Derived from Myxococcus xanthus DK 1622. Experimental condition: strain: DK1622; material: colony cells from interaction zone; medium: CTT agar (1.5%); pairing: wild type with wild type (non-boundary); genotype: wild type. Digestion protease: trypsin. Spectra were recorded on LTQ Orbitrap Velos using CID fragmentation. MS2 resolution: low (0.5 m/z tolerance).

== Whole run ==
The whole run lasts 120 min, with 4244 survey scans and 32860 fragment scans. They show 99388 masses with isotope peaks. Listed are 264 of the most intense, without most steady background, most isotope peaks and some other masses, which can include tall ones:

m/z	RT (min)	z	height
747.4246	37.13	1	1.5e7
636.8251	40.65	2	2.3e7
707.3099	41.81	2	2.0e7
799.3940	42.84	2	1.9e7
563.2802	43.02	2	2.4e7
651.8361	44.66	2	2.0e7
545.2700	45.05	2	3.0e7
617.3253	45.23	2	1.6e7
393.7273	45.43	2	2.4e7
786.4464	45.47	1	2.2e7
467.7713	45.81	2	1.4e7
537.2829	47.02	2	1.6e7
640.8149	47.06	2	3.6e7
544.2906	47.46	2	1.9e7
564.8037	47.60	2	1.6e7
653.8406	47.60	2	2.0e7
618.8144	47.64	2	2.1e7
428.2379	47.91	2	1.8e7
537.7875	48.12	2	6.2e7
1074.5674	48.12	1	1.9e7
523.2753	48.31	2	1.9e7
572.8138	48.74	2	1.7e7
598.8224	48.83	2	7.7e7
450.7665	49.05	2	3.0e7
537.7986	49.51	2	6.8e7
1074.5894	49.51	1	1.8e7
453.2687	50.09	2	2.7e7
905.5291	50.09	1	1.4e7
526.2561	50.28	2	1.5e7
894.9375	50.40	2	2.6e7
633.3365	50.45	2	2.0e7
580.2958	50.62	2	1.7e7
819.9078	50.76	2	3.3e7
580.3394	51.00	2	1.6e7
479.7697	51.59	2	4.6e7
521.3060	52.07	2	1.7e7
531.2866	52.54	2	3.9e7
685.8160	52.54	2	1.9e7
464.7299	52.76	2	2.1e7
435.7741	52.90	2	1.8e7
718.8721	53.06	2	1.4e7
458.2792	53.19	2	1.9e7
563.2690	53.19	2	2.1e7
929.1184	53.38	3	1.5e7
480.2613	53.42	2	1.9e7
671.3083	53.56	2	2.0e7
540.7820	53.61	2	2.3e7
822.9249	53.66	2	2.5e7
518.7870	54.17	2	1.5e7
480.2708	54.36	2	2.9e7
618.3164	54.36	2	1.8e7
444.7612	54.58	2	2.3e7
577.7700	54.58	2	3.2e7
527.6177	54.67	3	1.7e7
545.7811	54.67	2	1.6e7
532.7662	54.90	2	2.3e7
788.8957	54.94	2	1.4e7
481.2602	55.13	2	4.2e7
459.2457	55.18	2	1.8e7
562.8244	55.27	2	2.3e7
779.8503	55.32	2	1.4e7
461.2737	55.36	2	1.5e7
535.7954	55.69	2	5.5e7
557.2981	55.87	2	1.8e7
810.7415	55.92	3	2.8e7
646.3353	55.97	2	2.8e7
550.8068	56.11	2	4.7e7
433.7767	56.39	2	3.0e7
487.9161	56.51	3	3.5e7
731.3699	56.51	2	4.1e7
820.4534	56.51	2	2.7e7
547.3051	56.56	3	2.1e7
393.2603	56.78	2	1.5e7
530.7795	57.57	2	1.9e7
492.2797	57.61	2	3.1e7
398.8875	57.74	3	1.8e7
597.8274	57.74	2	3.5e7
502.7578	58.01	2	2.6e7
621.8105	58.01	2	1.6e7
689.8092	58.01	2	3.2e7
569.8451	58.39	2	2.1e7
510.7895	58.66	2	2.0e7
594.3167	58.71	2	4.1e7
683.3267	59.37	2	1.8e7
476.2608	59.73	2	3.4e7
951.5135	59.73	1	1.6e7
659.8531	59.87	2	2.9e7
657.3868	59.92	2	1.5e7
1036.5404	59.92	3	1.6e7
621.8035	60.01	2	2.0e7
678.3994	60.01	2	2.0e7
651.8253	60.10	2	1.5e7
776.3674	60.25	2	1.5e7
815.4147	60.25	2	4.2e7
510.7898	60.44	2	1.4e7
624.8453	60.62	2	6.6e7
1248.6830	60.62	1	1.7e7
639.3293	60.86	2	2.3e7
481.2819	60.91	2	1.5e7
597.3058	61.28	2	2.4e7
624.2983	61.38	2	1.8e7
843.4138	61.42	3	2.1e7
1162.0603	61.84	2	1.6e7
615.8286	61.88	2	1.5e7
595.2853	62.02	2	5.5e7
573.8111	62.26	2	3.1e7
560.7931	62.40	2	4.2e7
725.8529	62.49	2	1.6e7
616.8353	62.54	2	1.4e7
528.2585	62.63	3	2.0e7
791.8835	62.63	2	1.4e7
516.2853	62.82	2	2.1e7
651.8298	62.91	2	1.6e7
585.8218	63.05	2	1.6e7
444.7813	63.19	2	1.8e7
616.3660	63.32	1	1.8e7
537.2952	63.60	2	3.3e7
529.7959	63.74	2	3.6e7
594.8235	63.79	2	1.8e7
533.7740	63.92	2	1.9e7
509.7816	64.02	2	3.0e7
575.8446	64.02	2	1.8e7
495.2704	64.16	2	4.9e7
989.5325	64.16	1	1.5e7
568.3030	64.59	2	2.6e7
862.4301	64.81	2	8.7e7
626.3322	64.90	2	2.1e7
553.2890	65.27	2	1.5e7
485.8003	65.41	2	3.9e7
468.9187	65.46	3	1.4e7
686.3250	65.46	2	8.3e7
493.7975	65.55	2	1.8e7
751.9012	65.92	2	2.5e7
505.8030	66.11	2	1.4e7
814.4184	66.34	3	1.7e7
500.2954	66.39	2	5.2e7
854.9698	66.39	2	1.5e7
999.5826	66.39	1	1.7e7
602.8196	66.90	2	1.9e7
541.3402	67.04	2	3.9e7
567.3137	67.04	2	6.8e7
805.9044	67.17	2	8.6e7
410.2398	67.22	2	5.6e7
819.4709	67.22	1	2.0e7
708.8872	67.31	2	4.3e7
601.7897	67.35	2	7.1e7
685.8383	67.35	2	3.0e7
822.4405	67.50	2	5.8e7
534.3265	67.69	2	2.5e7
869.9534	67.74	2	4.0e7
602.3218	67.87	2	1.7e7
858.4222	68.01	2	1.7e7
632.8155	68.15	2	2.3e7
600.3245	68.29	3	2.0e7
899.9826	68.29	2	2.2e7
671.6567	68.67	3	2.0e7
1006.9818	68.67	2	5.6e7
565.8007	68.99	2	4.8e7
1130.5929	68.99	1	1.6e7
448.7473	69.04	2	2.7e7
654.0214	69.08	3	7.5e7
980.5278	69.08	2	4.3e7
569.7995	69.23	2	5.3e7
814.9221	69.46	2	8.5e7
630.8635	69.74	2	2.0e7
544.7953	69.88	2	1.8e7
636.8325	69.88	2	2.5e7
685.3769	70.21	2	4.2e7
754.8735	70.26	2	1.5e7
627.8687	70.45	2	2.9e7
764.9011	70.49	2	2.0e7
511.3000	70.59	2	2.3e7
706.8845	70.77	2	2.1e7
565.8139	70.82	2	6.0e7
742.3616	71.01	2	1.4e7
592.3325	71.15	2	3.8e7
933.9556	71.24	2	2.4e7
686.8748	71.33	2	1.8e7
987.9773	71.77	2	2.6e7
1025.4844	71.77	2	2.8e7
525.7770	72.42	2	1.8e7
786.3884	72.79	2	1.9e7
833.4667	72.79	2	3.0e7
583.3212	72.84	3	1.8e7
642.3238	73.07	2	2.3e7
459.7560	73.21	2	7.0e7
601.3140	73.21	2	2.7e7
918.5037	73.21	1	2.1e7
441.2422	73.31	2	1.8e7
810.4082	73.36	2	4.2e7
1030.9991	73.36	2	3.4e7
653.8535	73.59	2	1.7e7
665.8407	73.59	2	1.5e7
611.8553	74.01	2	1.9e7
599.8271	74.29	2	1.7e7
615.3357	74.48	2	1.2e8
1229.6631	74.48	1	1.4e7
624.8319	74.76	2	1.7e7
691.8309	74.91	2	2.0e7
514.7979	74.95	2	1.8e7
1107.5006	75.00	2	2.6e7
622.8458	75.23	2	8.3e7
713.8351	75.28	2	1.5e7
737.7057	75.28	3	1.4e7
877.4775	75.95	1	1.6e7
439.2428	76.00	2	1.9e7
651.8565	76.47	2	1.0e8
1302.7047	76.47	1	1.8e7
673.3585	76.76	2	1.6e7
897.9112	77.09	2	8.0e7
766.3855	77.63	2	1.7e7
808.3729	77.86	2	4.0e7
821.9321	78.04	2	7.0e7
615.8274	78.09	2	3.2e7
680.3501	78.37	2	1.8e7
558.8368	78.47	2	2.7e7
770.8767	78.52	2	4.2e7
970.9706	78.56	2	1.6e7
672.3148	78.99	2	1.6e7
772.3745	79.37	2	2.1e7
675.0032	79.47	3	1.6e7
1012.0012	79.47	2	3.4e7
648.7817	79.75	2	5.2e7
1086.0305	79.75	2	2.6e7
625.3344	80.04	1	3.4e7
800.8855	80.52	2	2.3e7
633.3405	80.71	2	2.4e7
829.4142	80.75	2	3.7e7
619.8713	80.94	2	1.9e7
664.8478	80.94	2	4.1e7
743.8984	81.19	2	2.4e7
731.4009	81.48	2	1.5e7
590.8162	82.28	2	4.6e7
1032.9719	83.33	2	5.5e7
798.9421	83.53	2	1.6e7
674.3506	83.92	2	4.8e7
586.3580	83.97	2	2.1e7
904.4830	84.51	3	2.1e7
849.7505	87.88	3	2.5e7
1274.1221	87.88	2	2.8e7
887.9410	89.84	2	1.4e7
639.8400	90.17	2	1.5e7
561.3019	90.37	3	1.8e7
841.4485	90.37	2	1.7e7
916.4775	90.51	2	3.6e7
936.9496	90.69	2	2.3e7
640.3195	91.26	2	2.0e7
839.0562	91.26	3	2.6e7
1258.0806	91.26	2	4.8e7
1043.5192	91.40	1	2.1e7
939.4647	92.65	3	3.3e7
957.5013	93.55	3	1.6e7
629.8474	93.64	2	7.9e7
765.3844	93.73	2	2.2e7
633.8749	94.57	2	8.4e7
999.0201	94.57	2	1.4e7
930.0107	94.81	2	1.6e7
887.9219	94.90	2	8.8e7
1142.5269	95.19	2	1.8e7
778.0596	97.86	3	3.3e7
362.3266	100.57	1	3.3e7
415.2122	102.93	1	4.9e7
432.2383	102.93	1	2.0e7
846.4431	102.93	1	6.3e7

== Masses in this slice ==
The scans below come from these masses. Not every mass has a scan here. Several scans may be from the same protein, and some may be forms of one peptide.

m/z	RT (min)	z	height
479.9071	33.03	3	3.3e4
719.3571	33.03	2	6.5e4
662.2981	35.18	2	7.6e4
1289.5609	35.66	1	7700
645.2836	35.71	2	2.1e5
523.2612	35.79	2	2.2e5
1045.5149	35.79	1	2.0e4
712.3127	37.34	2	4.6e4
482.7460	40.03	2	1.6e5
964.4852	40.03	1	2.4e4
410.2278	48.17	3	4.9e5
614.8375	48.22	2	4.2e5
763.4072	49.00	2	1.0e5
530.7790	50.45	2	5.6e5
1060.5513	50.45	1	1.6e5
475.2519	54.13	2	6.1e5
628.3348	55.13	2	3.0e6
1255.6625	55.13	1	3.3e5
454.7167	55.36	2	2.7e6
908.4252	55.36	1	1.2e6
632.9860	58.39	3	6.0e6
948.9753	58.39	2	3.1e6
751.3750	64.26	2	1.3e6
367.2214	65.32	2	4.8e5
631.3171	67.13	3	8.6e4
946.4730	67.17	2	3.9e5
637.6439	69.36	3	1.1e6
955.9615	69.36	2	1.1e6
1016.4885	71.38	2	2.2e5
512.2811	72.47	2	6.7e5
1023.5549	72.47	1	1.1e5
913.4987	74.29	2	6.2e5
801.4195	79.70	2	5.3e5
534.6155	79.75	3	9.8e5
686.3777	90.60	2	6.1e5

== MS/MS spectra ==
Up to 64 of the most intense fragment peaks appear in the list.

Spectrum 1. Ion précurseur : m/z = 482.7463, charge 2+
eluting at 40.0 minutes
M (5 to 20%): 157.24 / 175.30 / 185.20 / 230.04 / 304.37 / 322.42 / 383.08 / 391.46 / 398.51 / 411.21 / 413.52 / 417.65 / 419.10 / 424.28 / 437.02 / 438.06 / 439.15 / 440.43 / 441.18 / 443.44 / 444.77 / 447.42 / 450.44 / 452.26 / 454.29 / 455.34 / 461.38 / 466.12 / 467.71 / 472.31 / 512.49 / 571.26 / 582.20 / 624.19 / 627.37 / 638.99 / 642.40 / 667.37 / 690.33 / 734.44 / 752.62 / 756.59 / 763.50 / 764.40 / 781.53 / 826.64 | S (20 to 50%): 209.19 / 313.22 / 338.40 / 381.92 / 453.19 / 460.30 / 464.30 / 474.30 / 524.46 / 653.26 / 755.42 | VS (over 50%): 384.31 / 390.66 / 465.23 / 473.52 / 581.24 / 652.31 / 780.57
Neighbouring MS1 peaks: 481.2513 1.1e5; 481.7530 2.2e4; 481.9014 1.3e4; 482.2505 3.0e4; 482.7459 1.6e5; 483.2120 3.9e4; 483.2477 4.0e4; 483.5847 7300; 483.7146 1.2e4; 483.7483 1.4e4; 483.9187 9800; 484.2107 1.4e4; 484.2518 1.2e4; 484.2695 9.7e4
Top candidate: ALQAGADYR (99%)
From: Outer membrane protein beta-barrel domain-containing protein (MXAN_7317, Q1CVZ3)
Peak assignments: 175.30 -> y1 | 185.20 -> b2 | 313.22 -> b3 | 338.40 -> y2 | 384.31 -> b4 | 390.66 -> y7(2+) | 424.28 -> b5-17 | 447.42 -> y8(2+) | 453.19 -> y3 | 454.29 -> y3 isotope | 473.52 -> parent-18(2+) | 512.49 -> b6 | 524.46 -> y4 | 581.24 -> y5 | 582.20 -> y5 isotope | 627.37 -> b7 | 652.31 -> y6 | 653.26 -> y6 isotope | 763.50 -> y7-17 | 780.57 -> y7 | 781.53 -> y7 isotope

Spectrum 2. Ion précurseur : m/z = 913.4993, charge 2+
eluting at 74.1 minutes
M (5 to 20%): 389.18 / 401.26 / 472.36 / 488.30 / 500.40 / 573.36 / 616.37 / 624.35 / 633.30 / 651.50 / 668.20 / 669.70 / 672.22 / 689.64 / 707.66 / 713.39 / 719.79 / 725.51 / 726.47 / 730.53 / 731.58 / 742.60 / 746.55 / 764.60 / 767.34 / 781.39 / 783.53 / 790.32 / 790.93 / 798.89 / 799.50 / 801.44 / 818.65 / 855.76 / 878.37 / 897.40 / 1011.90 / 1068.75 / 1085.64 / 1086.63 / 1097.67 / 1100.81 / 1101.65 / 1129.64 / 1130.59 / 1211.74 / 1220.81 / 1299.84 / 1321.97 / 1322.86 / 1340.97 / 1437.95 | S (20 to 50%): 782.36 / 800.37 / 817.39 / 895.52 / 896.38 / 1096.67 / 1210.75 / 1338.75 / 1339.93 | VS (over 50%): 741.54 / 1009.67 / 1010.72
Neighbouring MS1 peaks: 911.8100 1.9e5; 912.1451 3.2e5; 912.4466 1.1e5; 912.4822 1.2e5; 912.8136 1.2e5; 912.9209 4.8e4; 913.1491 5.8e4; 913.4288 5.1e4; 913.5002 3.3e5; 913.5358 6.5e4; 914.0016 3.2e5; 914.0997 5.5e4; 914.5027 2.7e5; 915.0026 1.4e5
Top candidate: FVAAVQNSPGNPATALLR (99%)
From: prolyl oligopeptidase (pep, Q1DAS8)
Peak assignments: 389.18 -> b4 | 401.26 -> y3 | 472.36 -> y4 | 488.30 -> b5 | 573.36 -> y5 | 616.37 -> b6 | 713.39 -> b7-17 | 730.53 -> b7 | 731.58 -> b7 isotope | 741.54 -> y7 | 742.60 -> y7 isotope | 799.50 -> b8-18 | 800.37 -> b8-17 | 817.39 -> b8 | 1009.67 -> y10 | 1010.72 -> y10 isotope | 1085.64 -> b11 | 1086.63 -> b11 isotope | 1096.67 -> y11 | 1097.67 -> y11 isotope | 1210.75 -> y12 | 1211.74 -> y12 isotope | 1338.75 -> y13 | 1339.93 -> y13 isotope | 1437.95 -> y14

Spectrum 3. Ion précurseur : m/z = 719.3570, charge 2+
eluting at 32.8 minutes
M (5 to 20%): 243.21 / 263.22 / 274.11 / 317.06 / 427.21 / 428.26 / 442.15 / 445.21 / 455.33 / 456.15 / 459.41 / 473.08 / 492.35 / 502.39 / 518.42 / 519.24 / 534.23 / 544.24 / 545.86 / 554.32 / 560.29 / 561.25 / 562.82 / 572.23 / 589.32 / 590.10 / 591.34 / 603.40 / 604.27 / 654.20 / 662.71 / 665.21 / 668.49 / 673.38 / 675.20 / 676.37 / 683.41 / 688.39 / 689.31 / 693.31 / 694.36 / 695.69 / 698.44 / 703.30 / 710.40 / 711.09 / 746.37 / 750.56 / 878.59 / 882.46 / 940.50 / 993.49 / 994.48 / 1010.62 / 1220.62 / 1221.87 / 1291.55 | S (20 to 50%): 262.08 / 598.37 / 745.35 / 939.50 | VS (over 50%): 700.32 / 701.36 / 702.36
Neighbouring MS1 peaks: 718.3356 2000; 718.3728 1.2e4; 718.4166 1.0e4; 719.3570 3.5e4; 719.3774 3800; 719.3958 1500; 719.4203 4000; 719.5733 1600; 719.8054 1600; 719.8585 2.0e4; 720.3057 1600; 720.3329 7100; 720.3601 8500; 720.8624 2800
Top candidate: IEANAGHGGADQVAK (99%)
From: prolyl oligopeptidase (pep, Q1DAS8)
Peak assignments: 243.21 -> b2 | 427.21 -> y4-18 | 445.21 -> y4 | 560.29 -> y5 | 561.25 -> b12(2+) | 562.82 -> y12(2+) | 589.32 -> y13-18(2+) | 598.37 -> y13(2+) | 688.39 -> y7 | 693.31 -> b7 | 710.40 -> parent-18(2+) | 745.35 -> y8 | 746.37 -> y8 isotope | 882.46 -> y9 | 939.50 -> y10 | 940.50 -> y10 isotope | 993.49 -> b11 | 994.48 -> b11 isotope | 1010.62 -> y11 | 1220.62 -> b13 | 1291.55 -> b14

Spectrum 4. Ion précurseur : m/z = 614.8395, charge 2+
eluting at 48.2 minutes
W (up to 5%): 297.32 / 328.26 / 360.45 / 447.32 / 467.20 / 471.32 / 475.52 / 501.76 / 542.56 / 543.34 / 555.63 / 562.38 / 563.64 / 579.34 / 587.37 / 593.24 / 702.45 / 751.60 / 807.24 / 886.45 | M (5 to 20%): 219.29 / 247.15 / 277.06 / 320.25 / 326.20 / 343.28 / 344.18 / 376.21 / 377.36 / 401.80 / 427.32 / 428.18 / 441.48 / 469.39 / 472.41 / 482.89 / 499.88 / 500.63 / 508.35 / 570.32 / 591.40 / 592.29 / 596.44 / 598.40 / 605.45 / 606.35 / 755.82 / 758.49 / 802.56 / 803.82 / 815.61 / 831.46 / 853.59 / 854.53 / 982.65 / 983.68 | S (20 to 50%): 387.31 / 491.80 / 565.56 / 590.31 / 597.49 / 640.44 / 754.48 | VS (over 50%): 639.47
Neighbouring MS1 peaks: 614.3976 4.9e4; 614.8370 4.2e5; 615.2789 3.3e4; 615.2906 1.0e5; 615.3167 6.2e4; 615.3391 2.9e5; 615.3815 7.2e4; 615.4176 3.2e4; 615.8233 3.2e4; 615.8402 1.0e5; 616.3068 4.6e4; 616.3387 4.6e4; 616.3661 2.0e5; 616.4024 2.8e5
Top candidate: VFEVDPAKPAR (99%)
From: prolyl oligopeptidase (pep, Q1DAS8)
Peak assignments: 219.29 -> a2 | 247.15 -> b2 | 320.25 -> y6(2+) | 326.20 -> y3-17 | 343.28 -> y3 | 376.21 -> b3 | 427.32 -> y8(2+) | 447.32 -> a4 | 471.32 -> y4 | 491.80 -> y9(2+) | 562.38 -> a5 | 565.56 -> y10(2+) | 590.31 -> b5 | 591.40 -> b5 isotope | 639.47 -> y6 | 640.44 -> y6 isotope | 754.48 -> y7 | 758.49 -> b7 | 853.59 -> y8 | 854.53 -> y8 isotope | 886.45 -> b8 | 982.65 -> y9

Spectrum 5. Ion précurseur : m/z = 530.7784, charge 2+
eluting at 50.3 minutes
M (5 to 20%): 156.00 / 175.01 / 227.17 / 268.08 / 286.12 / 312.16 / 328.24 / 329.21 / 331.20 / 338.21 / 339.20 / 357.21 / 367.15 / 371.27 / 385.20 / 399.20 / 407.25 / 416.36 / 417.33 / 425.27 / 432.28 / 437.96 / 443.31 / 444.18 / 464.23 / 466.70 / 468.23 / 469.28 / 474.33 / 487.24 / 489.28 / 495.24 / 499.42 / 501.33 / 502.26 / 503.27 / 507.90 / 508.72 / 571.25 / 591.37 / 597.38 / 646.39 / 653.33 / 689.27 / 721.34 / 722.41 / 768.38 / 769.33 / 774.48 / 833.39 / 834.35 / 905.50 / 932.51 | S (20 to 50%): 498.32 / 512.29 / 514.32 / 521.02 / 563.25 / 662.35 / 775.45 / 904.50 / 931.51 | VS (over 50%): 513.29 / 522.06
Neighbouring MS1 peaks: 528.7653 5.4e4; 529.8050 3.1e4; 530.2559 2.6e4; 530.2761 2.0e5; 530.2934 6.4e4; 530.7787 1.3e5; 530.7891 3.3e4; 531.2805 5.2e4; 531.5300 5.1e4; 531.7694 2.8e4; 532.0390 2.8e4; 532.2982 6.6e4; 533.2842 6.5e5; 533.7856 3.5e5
Top candidate: ADVLVVDDSK (99%)
From: Chemotaxis protein CheY (MXAN_6965, Q1CWZ3)
Peak assignments: 268.08 -> b3-18 | 286.12 -> b3 | 331.20 -> y3-18 | 371.27 -> a4 | 399.20 -> b4 | 437.96 -> y8(2+) | 464.23 -> y4 | 495.24 -> y9(2+) | 498.32 -> b5 | 499.42 -> b5 isotope | 522.06 -> parent-18(2+) | 563.25 -> y5 | 597.38 -> b6 | 662.35 -> y6 | 775.45 -> y7

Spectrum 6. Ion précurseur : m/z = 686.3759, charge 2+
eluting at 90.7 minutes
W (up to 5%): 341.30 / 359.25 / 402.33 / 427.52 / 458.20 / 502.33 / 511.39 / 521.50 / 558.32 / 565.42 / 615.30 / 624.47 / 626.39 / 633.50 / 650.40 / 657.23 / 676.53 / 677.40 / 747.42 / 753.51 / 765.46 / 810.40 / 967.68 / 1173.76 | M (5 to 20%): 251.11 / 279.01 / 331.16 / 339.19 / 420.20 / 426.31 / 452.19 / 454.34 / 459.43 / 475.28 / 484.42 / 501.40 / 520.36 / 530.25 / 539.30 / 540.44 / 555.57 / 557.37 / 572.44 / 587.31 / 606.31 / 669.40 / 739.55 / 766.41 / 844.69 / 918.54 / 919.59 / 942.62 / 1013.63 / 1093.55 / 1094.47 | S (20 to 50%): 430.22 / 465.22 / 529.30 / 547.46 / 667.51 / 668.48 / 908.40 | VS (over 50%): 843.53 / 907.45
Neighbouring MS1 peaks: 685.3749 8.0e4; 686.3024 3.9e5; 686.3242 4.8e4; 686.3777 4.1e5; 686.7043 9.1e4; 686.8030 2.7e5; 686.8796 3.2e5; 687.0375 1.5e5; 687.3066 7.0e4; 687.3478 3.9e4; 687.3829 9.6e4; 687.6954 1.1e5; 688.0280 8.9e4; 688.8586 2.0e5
Top candidate: VVC[+57.0215]AVPLLDMVR (99%)
From: prolyl oligopeptidase (pep, Q1DAS8)
Peak assignments: 331.16 -> a3 | 341.30 -> b3-18 | 359.25 -> b3 | 402.33 -> a4 | 430.22 -> b4 | 501.40 -> a5 | 511.39 -> b5-18 | 520.36 -> y4 | 529.30 -> b5 | 530.25 -> b5 isotope | 587.31 -> y10(2+) | 615.30 -> y5-18 | 626.39 -> b6 | 633.50 -> y5 | 677.40 -> parent-18(2+) | 739.55 -> b7 | 843.53 -> y7 | 844.69 -> y7 isotope | 942.62 -> y8 | 967.68 -> b9 | 1013.63 -> y9 | 1173.76 -> y10

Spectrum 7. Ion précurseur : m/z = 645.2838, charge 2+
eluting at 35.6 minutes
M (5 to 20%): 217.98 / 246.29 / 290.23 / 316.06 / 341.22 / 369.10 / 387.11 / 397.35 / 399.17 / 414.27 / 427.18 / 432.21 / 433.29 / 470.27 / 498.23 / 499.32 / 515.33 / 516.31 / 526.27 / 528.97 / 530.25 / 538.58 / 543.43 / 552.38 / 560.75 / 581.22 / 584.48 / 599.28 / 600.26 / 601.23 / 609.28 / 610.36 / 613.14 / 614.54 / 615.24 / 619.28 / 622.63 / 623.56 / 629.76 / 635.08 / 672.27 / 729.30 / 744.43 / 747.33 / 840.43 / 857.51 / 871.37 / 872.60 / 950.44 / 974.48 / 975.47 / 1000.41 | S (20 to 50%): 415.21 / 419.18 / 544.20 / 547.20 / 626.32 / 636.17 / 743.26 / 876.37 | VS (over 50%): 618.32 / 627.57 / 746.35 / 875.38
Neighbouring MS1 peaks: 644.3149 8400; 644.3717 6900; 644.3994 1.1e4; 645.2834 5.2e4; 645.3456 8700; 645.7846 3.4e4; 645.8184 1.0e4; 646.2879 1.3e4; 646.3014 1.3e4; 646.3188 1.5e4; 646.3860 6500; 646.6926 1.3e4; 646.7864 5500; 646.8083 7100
Top candidate: ADEVEQAQEDR (99%)
From: Outer membrane protein beta-barrel domain-containing protein (MXAN_7317, Q1CVZ3)
Peak assignments: 290.23 -> y2 | 316.06 -> b3 | 387.11 -> a4 | 415.21 -> b4 | 419.18 -> y3 | 526.27 -> b5-18 | 530.25 -> y4-17 | 544.20 -> b5 | 547.20 -> y4 | 552.38 -> y9(2+) | 618.32 -> y5 | 619.28 -> y5 isotope | 636.17 -> parent-18(2+) | 672.27 -> b6 | 729.30 -> y6-17 | 743.26 -> b7 | 744.43 -> b7 isotope | 746.35 -> y6 | 747.33 -> y6 isotope | 857.51 -> y7-18 | 871.37 -> b8 | 875.38 -> y7 | 876.37 -> y7 isotope | 974.48 -> y8 | 975.47 -> y8 isotope | 1000.41 -> b9

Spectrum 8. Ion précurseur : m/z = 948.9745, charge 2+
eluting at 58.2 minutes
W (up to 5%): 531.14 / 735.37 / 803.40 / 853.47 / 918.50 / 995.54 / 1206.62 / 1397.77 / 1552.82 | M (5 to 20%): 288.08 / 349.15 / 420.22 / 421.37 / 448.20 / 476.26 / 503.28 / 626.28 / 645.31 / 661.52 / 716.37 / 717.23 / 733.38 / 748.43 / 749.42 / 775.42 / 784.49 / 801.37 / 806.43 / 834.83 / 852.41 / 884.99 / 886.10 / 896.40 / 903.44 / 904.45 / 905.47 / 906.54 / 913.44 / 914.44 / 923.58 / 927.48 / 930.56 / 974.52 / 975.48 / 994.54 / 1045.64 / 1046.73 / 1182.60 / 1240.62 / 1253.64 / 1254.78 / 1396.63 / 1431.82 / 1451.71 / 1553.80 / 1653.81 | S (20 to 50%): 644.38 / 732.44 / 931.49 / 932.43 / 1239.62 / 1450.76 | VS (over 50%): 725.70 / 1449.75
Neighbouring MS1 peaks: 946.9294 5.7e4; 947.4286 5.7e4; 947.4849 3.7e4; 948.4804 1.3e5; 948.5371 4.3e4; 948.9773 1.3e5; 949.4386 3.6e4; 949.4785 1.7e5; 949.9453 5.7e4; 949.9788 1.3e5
Top candidate: AGYGVPLGHAAGSDLGETPK (99%)
From: Outer membrane protein beta-barrel domain-containing protein (MXAN_7317, Q1CVZ3)
Peak assignments: 349.15 -> b4 | 420.22 -> a5 | 448.20 -> b5 | 626.28 -> y6-18 | 644.38 -> y6 | 645.31 -> y6 isotope | 716.37 -> y15-18(2+) | 725.70 -> y15(2+) | 803.40 -> y17(2+) | 852.41 -> b9 | 853.47 -> b9 isotope | 884.99 -> y18(2+) | 903.44 -> y9 | 904.45 -> y19-18(2+) | 913.44 -> y19(2+) | 923.58 -> b10 | 974.52 -> y10 | 975.48 -> y10 isotope | 994.54 -> b11 | 995.54 -> b11 isotope | 1045.64 -> y11 | 1046.73 -> y11 isotope | 1182.60 -> y12 | 1239.62 -> y13 | 1240.62 -> y13 isotope | 1253.64 -> b14 | 1254.78 -> b14 isotope | 1431.82 -> y15-18 | 1449.75 -> y15 | 1450.76 -> y15 isotope | 1552.82 -> b17 | 1653.81 -> b18

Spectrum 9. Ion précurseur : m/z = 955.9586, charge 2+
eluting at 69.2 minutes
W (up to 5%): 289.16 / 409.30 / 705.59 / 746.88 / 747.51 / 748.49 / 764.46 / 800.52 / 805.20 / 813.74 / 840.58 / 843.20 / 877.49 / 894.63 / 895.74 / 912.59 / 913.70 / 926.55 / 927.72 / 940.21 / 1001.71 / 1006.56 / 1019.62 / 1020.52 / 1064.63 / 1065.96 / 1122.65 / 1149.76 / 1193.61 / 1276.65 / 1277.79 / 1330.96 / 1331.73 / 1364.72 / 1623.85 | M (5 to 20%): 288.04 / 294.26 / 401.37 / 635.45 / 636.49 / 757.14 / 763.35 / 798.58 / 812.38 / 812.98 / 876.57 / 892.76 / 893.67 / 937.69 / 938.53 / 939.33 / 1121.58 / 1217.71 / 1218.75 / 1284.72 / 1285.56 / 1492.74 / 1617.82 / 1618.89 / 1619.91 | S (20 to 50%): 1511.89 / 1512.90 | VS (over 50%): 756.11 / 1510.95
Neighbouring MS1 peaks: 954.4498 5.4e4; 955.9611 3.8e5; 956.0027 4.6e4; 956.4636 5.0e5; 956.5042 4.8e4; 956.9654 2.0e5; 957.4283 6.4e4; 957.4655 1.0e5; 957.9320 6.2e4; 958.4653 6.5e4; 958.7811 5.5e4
Top candidate: TWIPEYGTAEKPEDFK (99%)
From: prolyl oligopeptidase (pep, Q1DAS8)
Peak assignments: 288.04 -> b2 | 294.26 -> y2 | 401.37 -> b3 | 409.30 -> y3 | 635.45 -> y5 | 756.11 -> y13(2+) | 763.35 -> y6 | 764.46 -> y6 isotope | 812.38 -> y14(2+) | 1001.71 -> b9-18 | 1019.62 -> b9 | 1064.63 -> y9 | 1121.58 -> y10 | 1122.65 -> y10 isotope | 1276.65 -> b11 | 1277.79 -> b11 isotope | 1284.72 -> y11 | 1285.56 -> y11 isotope | 1492.74 -> y13-18 | 1510.95 -> y13 | 1511.89 -> y13 isotope | 1617.82 -> b14 | 1618.89 -> b14 isotope | 1623.85 -> y14

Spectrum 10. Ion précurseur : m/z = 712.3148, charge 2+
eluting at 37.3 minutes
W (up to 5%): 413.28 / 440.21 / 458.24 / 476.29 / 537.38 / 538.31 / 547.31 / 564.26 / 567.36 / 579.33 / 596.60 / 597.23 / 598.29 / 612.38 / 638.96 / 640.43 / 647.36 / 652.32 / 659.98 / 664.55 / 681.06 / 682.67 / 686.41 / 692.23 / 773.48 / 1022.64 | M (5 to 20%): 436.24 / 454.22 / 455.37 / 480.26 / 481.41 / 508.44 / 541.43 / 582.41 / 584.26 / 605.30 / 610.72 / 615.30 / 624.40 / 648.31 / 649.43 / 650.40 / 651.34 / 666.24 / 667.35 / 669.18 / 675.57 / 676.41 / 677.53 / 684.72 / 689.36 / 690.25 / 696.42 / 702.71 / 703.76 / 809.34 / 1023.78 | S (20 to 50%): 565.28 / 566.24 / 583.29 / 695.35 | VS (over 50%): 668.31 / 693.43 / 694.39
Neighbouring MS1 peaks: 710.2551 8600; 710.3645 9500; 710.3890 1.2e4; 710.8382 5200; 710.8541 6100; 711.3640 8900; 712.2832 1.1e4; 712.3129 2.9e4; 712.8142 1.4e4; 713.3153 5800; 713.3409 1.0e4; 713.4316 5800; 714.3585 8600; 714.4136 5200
Top candidate: LTAEAESASGDSQAS (90%)
From: Transcriptional regulator, Mar family (MXAN_2966, Q1D848)
Peak assignments: 458.24 -> a5 | 564.26 -> y6 | 597.23 -> b6-18 | 615.30 -> b6 | 773.48 -> b8 | 809.34 -> y9

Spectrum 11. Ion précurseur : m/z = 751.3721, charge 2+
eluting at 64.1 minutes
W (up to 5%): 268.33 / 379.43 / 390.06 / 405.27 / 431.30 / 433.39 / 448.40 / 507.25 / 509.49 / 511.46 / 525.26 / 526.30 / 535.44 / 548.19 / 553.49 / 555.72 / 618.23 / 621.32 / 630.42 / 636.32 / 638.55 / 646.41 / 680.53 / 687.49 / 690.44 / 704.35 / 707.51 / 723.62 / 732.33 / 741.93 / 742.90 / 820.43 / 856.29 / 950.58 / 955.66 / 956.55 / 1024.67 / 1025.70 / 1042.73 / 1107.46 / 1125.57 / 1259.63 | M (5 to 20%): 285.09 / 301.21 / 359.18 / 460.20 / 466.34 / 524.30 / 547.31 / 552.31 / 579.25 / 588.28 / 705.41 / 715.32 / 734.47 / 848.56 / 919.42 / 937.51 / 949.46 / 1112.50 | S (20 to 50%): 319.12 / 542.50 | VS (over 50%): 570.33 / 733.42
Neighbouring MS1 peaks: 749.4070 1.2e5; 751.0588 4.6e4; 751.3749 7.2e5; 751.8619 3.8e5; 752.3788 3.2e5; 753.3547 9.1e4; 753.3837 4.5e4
Top candidate: ELFYTDSVSTPSR (90%)
From: prolyl oligopeptidase (pep, Q1DAS8)
Peak assignments: 359.18 -> y3 | 390.06 -> b3 | 460.20 -> y4 | 466.34 -> y9-18(2+) | 547.31 -> y5 | 548.19 -> y5 isotope | 636.32 -> b5-18 | 646.41 -> y6 | 715.32 -> y7-18 | 733.42 -> y7 | 734.47 -> y7 isotope | 848.56 -> y8 | 937.51 -> b8-18 | 949.46 -> y9 | 950.58 -> y9 isotope | 1112.50 -> y10 | 1259.63 -> y11

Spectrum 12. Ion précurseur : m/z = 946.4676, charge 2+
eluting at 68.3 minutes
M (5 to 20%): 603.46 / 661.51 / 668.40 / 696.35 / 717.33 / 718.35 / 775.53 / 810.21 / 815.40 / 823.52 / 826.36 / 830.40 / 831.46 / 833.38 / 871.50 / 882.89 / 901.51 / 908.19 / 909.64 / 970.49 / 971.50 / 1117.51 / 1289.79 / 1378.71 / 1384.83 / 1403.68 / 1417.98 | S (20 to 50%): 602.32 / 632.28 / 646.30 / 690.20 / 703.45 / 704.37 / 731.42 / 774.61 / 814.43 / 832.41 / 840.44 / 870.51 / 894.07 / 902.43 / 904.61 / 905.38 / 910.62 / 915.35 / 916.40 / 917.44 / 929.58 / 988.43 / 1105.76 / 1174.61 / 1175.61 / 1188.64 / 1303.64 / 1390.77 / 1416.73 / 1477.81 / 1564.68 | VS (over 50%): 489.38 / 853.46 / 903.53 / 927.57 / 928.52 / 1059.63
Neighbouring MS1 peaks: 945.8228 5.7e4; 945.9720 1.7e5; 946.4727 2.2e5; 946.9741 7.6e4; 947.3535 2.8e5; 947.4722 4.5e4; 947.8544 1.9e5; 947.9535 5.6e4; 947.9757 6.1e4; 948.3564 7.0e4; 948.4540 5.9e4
Top candidate: LNVSSSEDGVEATIGTGVR with an M+1 precursor (90%)
From: Outer membrane protein beta-barrel domain-containing protein (MXAN_7317, Q1CVZ3)
Peak assignments: 489.38 -> y5 | 602.32 -> y6 | 603.46 -> y6 isotope | 703.45 -> y7 | 704.37 -> y7 isotope | 717.33 -> b7 | 774.61 -> y8 | 775.53 -> y8 isotope | 814.43 -> b8-18 | 832.41 -> b8 | 833.38 -> b8 isotope | 903.53 -> y9 | 904.61 -> y9 isotope | 970.49 -> b10-18 | 971.50 -> b10-17 | 988.43 -> b10 | 1059.63 -> y11 | 1117.51 -> b11 | 1174.61 -> y12 | 1175.61 -> y12 isotope | 1188.64 -> b12 | 1303.64 -> y13 | 1390.77 -> y14 | 1477.81 -> y15 | 1564.68 -> y16

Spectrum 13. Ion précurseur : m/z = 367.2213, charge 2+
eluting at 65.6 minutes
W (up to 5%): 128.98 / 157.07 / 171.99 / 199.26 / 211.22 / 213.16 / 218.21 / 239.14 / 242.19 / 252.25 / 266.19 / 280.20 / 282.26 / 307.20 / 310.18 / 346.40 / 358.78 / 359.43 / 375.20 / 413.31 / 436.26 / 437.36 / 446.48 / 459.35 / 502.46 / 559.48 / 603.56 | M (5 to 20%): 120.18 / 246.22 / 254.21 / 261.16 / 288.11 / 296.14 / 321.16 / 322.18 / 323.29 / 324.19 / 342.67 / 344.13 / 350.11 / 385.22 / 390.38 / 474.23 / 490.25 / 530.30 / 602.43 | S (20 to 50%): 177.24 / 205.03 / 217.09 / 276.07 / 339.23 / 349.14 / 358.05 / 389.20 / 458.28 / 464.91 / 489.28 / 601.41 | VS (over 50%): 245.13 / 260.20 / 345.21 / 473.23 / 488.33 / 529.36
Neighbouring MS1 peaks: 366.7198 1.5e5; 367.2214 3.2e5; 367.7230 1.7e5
Top candidate: GFALGLR (99%)
From: Outer membrane protein beta-barrel domain-containing protein (MXAN_7317, Q1CVZ3)
Peak assignments: 157.07 -> y1-18 | 205.03 -> b2 | 276.07 -> b3 | 288.11 -> y2 | 345.21 -> y3 | 358.05 -> parent-18(2+) | 389.20 -> b4 | 390.38 -> b4 isotope | 458.28 -> y4 | 459.35 -> y4 isotope | 529.36 -> y5 | 530.30 -> y5 isotope

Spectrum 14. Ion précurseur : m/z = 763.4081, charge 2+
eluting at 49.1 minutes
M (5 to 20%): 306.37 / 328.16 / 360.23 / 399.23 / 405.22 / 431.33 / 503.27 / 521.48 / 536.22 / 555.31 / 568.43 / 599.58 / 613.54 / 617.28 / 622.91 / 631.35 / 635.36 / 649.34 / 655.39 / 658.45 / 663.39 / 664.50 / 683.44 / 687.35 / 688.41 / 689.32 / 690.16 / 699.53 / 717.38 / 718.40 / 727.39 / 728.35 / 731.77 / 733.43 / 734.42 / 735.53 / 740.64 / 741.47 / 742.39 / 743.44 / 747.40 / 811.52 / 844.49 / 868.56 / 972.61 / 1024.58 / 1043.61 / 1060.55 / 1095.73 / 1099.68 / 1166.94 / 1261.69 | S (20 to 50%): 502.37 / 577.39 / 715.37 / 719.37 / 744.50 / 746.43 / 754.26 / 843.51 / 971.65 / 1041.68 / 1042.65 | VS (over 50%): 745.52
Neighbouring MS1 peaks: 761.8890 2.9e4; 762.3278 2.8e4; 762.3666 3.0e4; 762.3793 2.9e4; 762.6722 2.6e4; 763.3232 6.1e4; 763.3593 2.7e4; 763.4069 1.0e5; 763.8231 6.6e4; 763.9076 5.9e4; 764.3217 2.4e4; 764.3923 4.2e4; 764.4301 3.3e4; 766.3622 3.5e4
Top candidate: VLDVQGAQGGVAAQGR (99%)
From: prolyl oligopeptidase (pep, Q1DAS8)
Peak assignments: 328.16 -> b3 | 360.23 -> y3 | 399.23 -> a4 | 431.33 -> y4 | 502.37 -> y5 | 503.27 -> y5 isotope | 555.31 -> b5 | 655.39 -> a7 | 658.45 -> y7 | 683.44 -> b7 | 715.37 -> y8 | 811.52 -> b8 | 843.51 -> y9 | 844.49 -> y9 isotope | 868.56 -> b9 | 971.65 -> y11 | 972.61 -> y11 isotope | 1024.58 -> b11 | 1095.73 -> b12 | 1099.68 -> y12

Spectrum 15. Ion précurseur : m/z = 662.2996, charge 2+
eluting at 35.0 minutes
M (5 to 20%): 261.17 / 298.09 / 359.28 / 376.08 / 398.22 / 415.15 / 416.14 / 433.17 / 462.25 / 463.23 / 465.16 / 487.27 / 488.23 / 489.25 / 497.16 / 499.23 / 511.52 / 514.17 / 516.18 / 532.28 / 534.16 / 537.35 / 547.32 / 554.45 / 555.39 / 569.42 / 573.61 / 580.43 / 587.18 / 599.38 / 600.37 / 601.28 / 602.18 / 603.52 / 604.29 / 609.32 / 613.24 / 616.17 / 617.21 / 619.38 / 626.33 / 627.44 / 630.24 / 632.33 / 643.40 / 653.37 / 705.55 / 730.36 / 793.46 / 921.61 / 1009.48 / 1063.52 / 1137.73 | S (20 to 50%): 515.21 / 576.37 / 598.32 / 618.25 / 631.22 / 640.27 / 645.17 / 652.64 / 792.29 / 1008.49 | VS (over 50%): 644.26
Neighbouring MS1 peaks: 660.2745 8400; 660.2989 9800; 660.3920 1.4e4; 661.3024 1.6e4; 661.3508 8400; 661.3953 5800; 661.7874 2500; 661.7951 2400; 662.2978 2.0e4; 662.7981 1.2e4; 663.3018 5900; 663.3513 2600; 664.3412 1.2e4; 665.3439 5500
Top candidate: VSESESESIDNK (99%)
From: Outer membrane protein beta-barrel domain-containing protein (MXAN_7317, Q1CVZ3)
Peak assignments: 261.17 -> y2 | 298.09 -> b3-18 | 359.28 -> y3-17 | 376.08 -> y3 | 489.25 -> y4 | 514.17 -> b5-18 | 532.28 -> b5 | 569.42 -> y10(2+) | 576.37 -> y5 | 601.28 -> b6-18 | 653.37 -> parent-18(2+) | 705.55 -> y6 | 730.36 -> b7-18 | 792.29 -> y7 | 793.46 -> y7 isotope | 921.61 -> y8 | 1008.49 -> y9 | 1009.48 -> y9 isotope | 1063.52 -> b10 | 1137.73 -> y10

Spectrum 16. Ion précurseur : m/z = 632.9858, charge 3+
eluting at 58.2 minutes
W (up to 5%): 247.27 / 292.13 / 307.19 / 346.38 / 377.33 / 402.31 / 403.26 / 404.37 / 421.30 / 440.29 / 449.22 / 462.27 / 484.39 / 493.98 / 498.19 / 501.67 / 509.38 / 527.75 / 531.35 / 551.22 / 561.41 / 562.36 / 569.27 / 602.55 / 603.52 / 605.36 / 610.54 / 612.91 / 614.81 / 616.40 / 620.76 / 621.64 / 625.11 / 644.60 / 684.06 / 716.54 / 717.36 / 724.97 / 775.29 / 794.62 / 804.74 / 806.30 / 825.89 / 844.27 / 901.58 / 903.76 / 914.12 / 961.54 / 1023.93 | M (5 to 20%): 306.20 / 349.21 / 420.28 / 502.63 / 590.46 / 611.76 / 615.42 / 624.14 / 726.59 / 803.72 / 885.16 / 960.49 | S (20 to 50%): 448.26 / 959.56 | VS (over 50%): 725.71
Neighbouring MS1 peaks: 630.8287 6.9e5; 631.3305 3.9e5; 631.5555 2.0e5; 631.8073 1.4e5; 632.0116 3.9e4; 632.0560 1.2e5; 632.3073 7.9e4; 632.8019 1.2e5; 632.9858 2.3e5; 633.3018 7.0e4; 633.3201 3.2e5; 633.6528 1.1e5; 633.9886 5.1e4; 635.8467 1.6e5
The same neutral mass as scan 8, in a different charge state and at about the same time. Recurring here: scan 8's b4, b5, y15(2+), y17(2+) and y18(2+).
Top candidate: AGYGVPLGHAAGSDLGETPK (90%)
From: Outer membrane protein beta-barrel domain-containing protein (MXAN_7317, Q1CVZ3)
Peak assignments: 292.13 -> b3 | 349.21 -> b4 | 420.28 -> a5 | 448.26 -> b5 | 449.22 -> b5 isotope | 531.35 -> y5 | 684.06 -> b15(2+) | 725.71 -> y15(2+) | 803.72 -> y17(2+) | 885.16 -> y18(2+)

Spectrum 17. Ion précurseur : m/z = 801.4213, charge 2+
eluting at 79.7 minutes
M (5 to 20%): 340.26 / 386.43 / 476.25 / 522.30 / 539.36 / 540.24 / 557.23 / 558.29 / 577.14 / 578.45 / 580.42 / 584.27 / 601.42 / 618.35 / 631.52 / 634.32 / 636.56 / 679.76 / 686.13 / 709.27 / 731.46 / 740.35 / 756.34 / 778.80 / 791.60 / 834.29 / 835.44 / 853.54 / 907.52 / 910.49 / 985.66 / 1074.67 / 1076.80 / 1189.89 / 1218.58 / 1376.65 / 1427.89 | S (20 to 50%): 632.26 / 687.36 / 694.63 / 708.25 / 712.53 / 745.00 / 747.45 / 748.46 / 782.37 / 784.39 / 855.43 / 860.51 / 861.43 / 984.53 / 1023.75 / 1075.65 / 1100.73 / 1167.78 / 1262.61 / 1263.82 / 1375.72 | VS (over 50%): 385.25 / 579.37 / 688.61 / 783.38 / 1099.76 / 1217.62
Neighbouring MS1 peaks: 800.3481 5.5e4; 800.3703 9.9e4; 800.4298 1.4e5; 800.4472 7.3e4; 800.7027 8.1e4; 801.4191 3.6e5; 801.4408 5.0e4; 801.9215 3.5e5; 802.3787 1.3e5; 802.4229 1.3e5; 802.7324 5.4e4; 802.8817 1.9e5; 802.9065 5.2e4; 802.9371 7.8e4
Top candidate: ILLYDEFEGHPLR (99%)
From: NADH-quinone oxidoreductase subunit C (nuoC, A0A4Y6CT84)
Peak assignments: 340.26 -> b3 | 385.25 -> y3 | 386.43 -> y3 isotope | 522.30 -> y4 | 579.37 -> y5 | 580.42 -> y5 isotope | 618.35 -> b5 | 688.61 -> y11(2+) | 708.25 -> y6 | 709.27 -> y6 isotope | 745.00 -> y12(2+) | 747.45 -> b6 | 855.43 -> y7 | 984.53 -> y8 | 985.66 -> y8 isotope | 1099.76 -> y9 | 1100.73 -> y9 isotope | 1217.62 -> b10 | 1218.58 -> b10 isotope | 1262.61 -> y10 | 1375.72 -> y11 | 1376.65 -> y11 isotope | 1427.89 -> b12

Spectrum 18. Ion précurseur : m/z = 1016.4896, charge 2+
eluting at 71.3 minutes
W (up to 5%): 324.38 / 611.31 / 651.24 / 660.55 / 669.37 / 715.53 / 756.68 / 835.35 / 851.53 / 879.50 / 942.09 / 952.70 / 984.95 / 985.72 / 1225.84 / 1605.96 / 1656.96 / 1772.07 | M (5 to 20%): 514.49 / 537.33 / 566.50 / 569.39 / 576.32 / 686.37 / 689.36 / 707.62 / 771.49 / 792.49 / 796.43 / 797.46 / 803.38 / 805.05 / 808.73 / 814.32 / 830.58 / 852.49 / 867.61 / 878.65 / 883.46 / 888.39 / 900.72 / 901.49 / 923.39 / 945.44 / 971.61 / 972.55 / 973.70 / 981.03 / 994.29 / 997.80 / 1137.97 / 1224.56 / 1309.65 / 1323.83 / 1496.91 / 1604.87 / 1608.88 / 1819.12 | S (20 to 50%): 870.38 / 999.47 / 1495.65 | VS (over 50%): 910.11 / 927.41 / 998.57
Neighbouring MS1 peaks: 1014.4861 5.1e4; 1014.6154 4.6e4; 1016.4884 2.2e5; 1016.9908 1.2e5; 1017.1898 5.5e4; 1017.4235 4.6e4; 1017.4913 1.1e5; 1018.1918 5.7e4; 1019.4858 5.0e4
Against scan 15, the neutral mass is about 708.38 Da heavier. Recurring here: scan 15's y7 and y10(2+). Shifted by that mass: that scan's b10 to 1772.07 (b17 here).
Top candidate: NVPIIGDVSESESESIDNK (95%)
From: Outer membrane protein beta-barrel domain-containing protein (MXAN_7317, Q1CVZ3)
Peak assignments: 537.33 -> b5 | 566.50 -> a6 | 569.39 -> y10(2+) | 792.49 -> y7 | 805.05 -> y15(2+) | 808.73 -> b8 | 867.61 -> a9 | 878.65 -> b9-17 | 910.11 -> y17(2+) | 1224.56 -> y11 | 1309.65 -> b13-18 | 1323.83 -> y12 | 1495.65 -> y14 | 1608.88 -> y15 | 1656.96 -> b16 | 1772.07 -> b17 | 1819.12 -> y17

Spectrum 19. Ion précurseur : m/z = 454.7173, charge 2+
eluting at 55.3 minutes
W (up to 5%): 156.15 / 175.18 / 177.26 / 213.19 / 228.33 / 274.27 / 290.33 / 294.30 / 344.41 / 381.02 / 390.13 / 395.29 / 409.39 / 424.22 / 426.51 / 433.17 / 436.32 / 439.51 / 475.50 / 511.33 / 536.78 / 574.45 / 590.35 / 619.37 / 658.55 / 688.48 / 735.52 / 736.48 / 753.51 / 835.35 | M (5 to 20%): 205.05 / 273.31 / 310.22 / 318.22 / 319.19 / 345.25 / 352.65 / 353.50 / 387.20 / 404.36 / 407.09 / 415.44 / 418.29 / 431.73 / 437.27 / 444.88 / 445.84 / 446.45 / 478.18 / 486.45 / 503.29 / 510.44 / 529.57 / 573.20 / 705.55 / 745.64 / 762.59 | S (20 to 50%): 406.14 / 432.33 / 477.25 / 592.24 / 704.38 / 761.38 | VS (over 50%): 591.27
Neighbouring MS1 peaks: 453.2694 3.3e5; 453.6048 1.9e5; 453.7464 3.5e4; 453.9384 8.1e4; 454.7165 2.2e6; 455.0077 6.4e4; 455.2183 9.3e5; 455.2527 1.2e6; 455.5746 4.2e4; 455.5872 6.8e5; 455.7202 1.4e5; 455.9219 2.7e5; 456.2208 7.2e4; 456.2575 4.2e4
Top candidate: FGINASYH (99%)
From: Outer membrane protein beta-barrel domain-containing protein (MXAN_7317, Q1CVZ3)
Peak assignments: 156.15 -> y1 | 205.05 -> b2 | 318.22 -> b3 | 319.19 -> y2 | 352.65 -> y6(2+) | 406.14 -> y3 | 407.09 -> y3 isotope | 432.33 -> b4 | 433.17 -> b4 isotope | 445.84 -> parent-18(2+) | 477.25 -> y4 | 478.18 -> y4 isotope | 503.29 -> b5 | 590.35 -> b6 | 591.27 -> y5 | 592.24 -> y5 isotope | 704.38 -> y6 | 705.55 -> y6 isotope | 753.51 -> b7 | 761.38 -> y7

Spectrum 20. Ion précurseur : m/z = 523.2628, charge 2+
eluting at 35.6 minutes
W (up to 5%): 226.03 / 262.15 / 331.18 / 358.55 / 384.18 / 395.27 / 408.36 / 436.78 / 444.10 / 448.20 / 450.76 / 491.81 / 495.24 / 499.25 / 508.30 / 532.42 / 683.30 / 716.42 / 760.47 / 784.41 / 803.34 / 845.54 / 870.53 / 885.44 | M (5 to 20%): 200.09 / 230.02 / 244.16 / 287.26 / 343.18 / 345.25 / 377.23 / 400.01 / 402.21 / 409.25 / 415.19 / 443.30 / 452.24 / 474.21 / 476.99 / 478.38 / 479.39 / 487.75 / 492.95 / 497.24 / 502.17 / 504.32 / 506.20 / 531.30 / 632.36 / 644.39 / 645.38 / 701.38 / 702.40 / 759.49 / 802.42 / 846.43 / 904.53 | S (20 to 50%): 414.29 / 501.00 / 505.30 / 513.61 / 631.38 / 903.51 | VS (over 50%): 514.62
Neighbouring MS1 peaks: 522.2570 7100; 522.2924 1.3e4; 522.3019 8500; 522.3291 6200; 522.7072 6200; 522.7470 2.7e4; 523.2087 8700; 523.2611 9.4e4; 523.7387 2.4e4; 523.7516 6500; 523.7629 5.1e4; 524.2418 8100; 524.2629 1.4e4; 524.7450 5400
Compared with scan 8, this peptide measures about 851.42 Da lighter. Recurring here: that scan's y6 and y9. Moved by the same mass, divided by the ion's charge: that scan's b14 to 402.21 (b5 here), b17 to 701.38 (b8 here), b18 to 802.42 (b9 here), y19(2+) to 487.75 (y10(2+) here).
Top candidate: AAGSDLGETPK (99%)
From: Outer membrane protein beta-barrel domain-containing protein (MXAN_7317, Q1CVZ3)
Peak assignments: 200.09 -> b3 | 244.16 -> y2 | 287.26 -> b4 | 345.25 -> y3 | 384.18 -> b5-18 | 402.21 -> b5 | 452.24 -> y9(2+) | 474.21 -> y4 | 487.75 -> y10(2+) | 497.24 -> b6-18 | 514.62 -> parent-18(2+) | 531.30 -> y5 | 532.42 -> y5 isotope | 644.39 -> y6 | 645.38 -> y6 isotope | 683.30 -> b8-18 | 701.38 -> b8 | 759.49 -> y7 | 760.47 -> y7 isotope | 784.41 -> b9-18 | 802.42 -> b9 | 803.34 -> b9 isotope | 846.43 -> y8 | 885.44 -> y9-18 | 903.51 -> y9 | 904.53 -> y9 isotope

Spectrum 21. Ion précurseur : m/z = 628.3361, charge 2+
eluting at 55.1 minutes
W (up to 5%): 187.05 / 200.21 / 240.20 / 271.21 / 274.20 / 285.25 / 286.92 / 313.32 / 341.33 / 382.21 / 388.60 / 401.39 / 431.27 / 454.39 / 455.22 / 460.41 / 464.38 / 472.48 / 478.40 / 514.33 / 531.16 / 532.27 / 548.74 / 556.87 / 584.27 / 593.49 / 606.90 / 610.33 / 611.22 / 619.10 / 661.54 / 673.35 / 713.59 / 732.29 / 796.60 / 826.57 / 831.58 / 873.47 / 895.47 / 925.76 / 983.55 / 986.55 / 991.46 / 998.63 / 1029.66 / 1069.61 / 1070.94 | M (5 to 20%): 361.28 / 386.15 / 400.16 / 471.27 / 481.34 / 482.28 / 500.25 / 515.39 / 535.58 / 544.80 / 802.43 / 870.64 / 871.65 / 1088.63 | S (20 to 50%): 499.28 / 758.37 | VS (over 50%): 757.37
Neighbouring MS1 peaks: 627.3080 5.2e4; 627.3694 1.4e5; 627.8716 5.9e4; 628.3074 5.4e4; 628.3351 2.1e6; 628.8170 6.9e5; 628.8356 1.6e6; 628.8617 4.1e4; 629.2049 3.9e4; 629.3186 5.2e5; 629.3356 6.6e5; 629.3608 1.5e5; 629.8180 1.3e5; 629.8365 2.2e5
Top candidate: VSAQLPEAVADR (99%)
From: NADH-quinone oxidoreductase subunit C (nuoC, A0A4Y6CT84)
Peak assignments: 361.28 -> y3 | 386.15 -> b4 | 460.41 -> y4 | 471.27 -> a5 | 481.34 -> b5-18 | 499.28 -> b5 | 500.25 -> b5 isotope | 514.33 -> y5-17 | 531.16 -> y5 | 757.37 -> y7 | 758.37 -> y7 isotope | 796.60 -> b8 | 870.64 -> y8 | 871.65 -> y8 isotope | 895.47 -> b9 | 998.63 -> y9 | 1069.61 -> y10

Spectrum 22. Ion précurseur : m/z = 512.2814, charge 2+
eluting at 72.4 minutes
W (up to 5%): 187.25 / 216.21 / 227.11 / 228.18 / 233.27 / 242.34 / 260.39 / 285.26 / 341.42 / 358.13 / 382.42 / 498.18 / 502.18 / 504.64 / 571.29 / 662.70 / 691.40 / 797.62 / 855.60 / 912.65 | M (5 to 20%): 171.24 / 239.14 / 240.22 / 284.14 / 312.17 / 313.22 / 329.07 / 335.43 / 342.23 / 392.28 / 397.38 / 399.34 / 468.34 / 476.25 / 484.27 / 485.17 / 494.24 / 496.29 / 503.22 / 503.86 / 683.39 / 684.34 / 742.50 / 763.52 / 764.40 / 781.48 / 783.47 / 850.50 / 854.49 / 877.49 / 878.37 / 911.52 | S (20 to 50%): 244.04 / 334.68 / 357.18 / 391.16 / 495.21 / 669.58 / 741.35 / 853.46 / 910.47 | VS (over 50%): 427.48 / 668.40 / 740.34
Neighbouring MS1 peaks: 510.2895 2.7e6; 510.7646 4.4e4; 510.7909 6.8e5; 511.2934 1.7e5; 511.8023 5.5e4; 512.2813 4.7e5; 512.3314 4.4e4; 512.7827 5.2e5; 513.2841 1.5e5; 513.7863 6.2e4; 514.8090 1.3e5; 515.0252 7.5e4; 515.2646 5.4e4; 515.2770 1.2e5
Top candidate: LGIGYEMLK (99%)
From: Outer membrane protein beta-barrel domain-containing protein (MXAN_7317, Q1CVZ3)
Peak assignments: 171.24 -> b2 | 284.14 -> b3 | 342.23 -> y5(2+) | 391.16 -> y3 | 392.28 -> y3 isotope | 427.48 -> y7(2+) | 476.25 -> a5 | 502.18 -> y4-18 | 683.39 -> y5 | 684.34 -> y5 isotope | 740.34 -> y6 | 741.35 -> y6 isotope | 764.40 -> b7 | 853.46 -> y7 | 854.49 -> y7 isotope | 877.49 -> b8 | 910.47 -> y8 | 911.52 -> y8 isotope

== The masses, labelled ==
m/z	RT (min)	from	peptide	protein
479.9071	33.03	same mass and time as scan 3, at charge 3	IEANAGHGGADQVAK	pep
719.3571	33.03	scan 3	IEANAGHGGADQVAK	pep
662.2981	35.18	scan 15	VSESESESIDNK	Outer membrane protein beta-barrel domain-containing protein (Q1CVZ3)
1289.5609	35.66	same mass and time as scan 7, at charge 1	ADEVEQAQEDR	Outer membrane protein beta-barrel domain-containing protein (Q1CVZ3)
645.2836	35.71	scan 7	ADEVEQAQEDR	Outer membrane protein beta-barrel domain-containing protein (Q1CVZ3)
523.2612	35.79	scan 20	AAGSDLGETPK	Outer membrane protein beta-barrel domain-containing protein (Q1CVZ3)
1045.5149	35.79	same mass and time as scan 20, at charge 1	AAGSDLGETPK	Outer membrane protein beta-barrel domain-containing protein (Q1CVZ3)
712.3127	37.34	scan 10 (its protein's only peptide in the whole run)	LTAEAESASGDSQAS	Transcriptional regulator, Mar family (Q1D848) (rests on one peptide)
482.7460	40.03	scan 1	ALQAGADYR	Outer membrane protein beta-barrel domain-containing protein (Q1CVZ3)
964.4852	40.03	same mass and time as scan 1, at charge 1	ALQAGADYR	Outer membrane protein beta-barrel domain-containing protein (Q1CVZ3)
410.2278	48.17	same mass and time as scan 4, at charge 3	VFEVDPAKPAR	pep
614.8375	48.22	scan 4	VFEVDPAKPAR	pep
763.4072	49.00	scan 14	VLDVQGAQGGVAAQGR	pep
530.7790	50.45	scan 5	ADVLVVDDSK	Chemotaxis protein CheY (Q1CWZ3)
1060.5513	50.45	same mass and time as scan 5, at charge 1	ADVLVVDDSK	Chemotaxis protein CheY (Q1CWZ3)
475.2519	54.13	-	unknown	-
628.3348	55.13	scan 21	VSAQLPEAVADR	nuoC
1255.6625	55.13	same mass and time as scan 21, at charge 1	VSAQLPEAVADR	nuoC
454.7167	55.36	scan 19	FGINASYH	Outer membrane protein beta-barrel domain-containing protein (Q1CVZ3)
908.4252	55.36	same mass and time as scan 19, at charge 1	FGINASYH	Outer membrane protein beta-barrel domain-containing protein (Q1CVZ3)
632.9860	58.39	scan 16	AGYGVPLGHAAGSDLGETPK	Outer membrane protein beta-barrel domain-containing protein (Q1CVZ3)
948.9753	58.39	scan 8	AGYGVPLGHAAGSDLGETPK	Outer membrane protein beta-barrel domain-containing protein (Q1CVZ3)
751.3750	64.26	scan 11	ELFYTDSVSTPSR	pep
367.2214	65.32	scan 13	GFALGLR	Outer membrane protein beta-barrel domain-containing protein (Q1CVZ3)
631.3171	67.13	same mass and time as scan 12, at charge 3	LNVSSSEDGVEATIGTGVR with an M+1 precursor	Outer membrane protein beta-barrel domain-containing protein (Q1CVZ3)
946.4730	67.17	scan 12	LNVSSSEDGVEATIGTGVR with an M+1 precursor	Outer membrane protein beta-barrel domain-containing protein (Q1CVZ3)
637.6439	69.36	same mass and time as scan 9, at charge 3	TWIPEYGTAEKPEDFK	pep
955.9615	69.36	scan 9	TWIPEYGTAEKPEDFK	pep
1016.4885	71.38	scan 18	NVPIIGDVSESESESIDNK	Outer membrane protein beta-barrel domain-containing protein (Q1CVZ3)
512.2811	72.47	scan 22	LGIGYEMLK	Outer membrane protein beta-barrel domain-containing protein (Q1CVZ3)
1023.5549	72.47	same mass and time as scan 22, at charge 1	LGIGYEMLK	Outer membrane protein beta-barrel domain-containing protein (Q1CVZ3)
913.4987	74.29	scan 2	FVAAVQNSPGNPATALLR	pep
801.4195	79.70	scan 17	ILLYDEFEGHPLR	nuoC
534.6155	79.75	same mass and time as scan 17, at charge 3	ILLYDEFEGHPLR	nuoC
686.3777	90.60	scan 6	VVC[+57.0215]AVPLLDMVR	pep

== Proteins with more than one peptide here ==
- Scans 1, 7, 8, 12, 13, 15, 16, 18, 19, 20 and 22: 10 peptides of Outer membrane protein beta-barrel domain-containing protein (MXAN_7317, Q1CVZ3). These scans cover residues 24-61, 114-121, 134-161, 167-175 and 204-222 of its 238 residues.
- Scans 2, 3, 4, 6, 9, 11 and 14: 7 peptides of prolyl oligopeptidase (pep, Q1DAS8). These scans cover residues 65-77, 297-307, 553-564, 573-588, 627-659 and 674-689 of its 689 residues.
- Scans 17 and 21: 2 peptides of NADH-quinone oxidoreductase subunit C (nuoC, A0A4Y6CT84). These scans cover residues 4-15 and 130-142 of its 172 residues.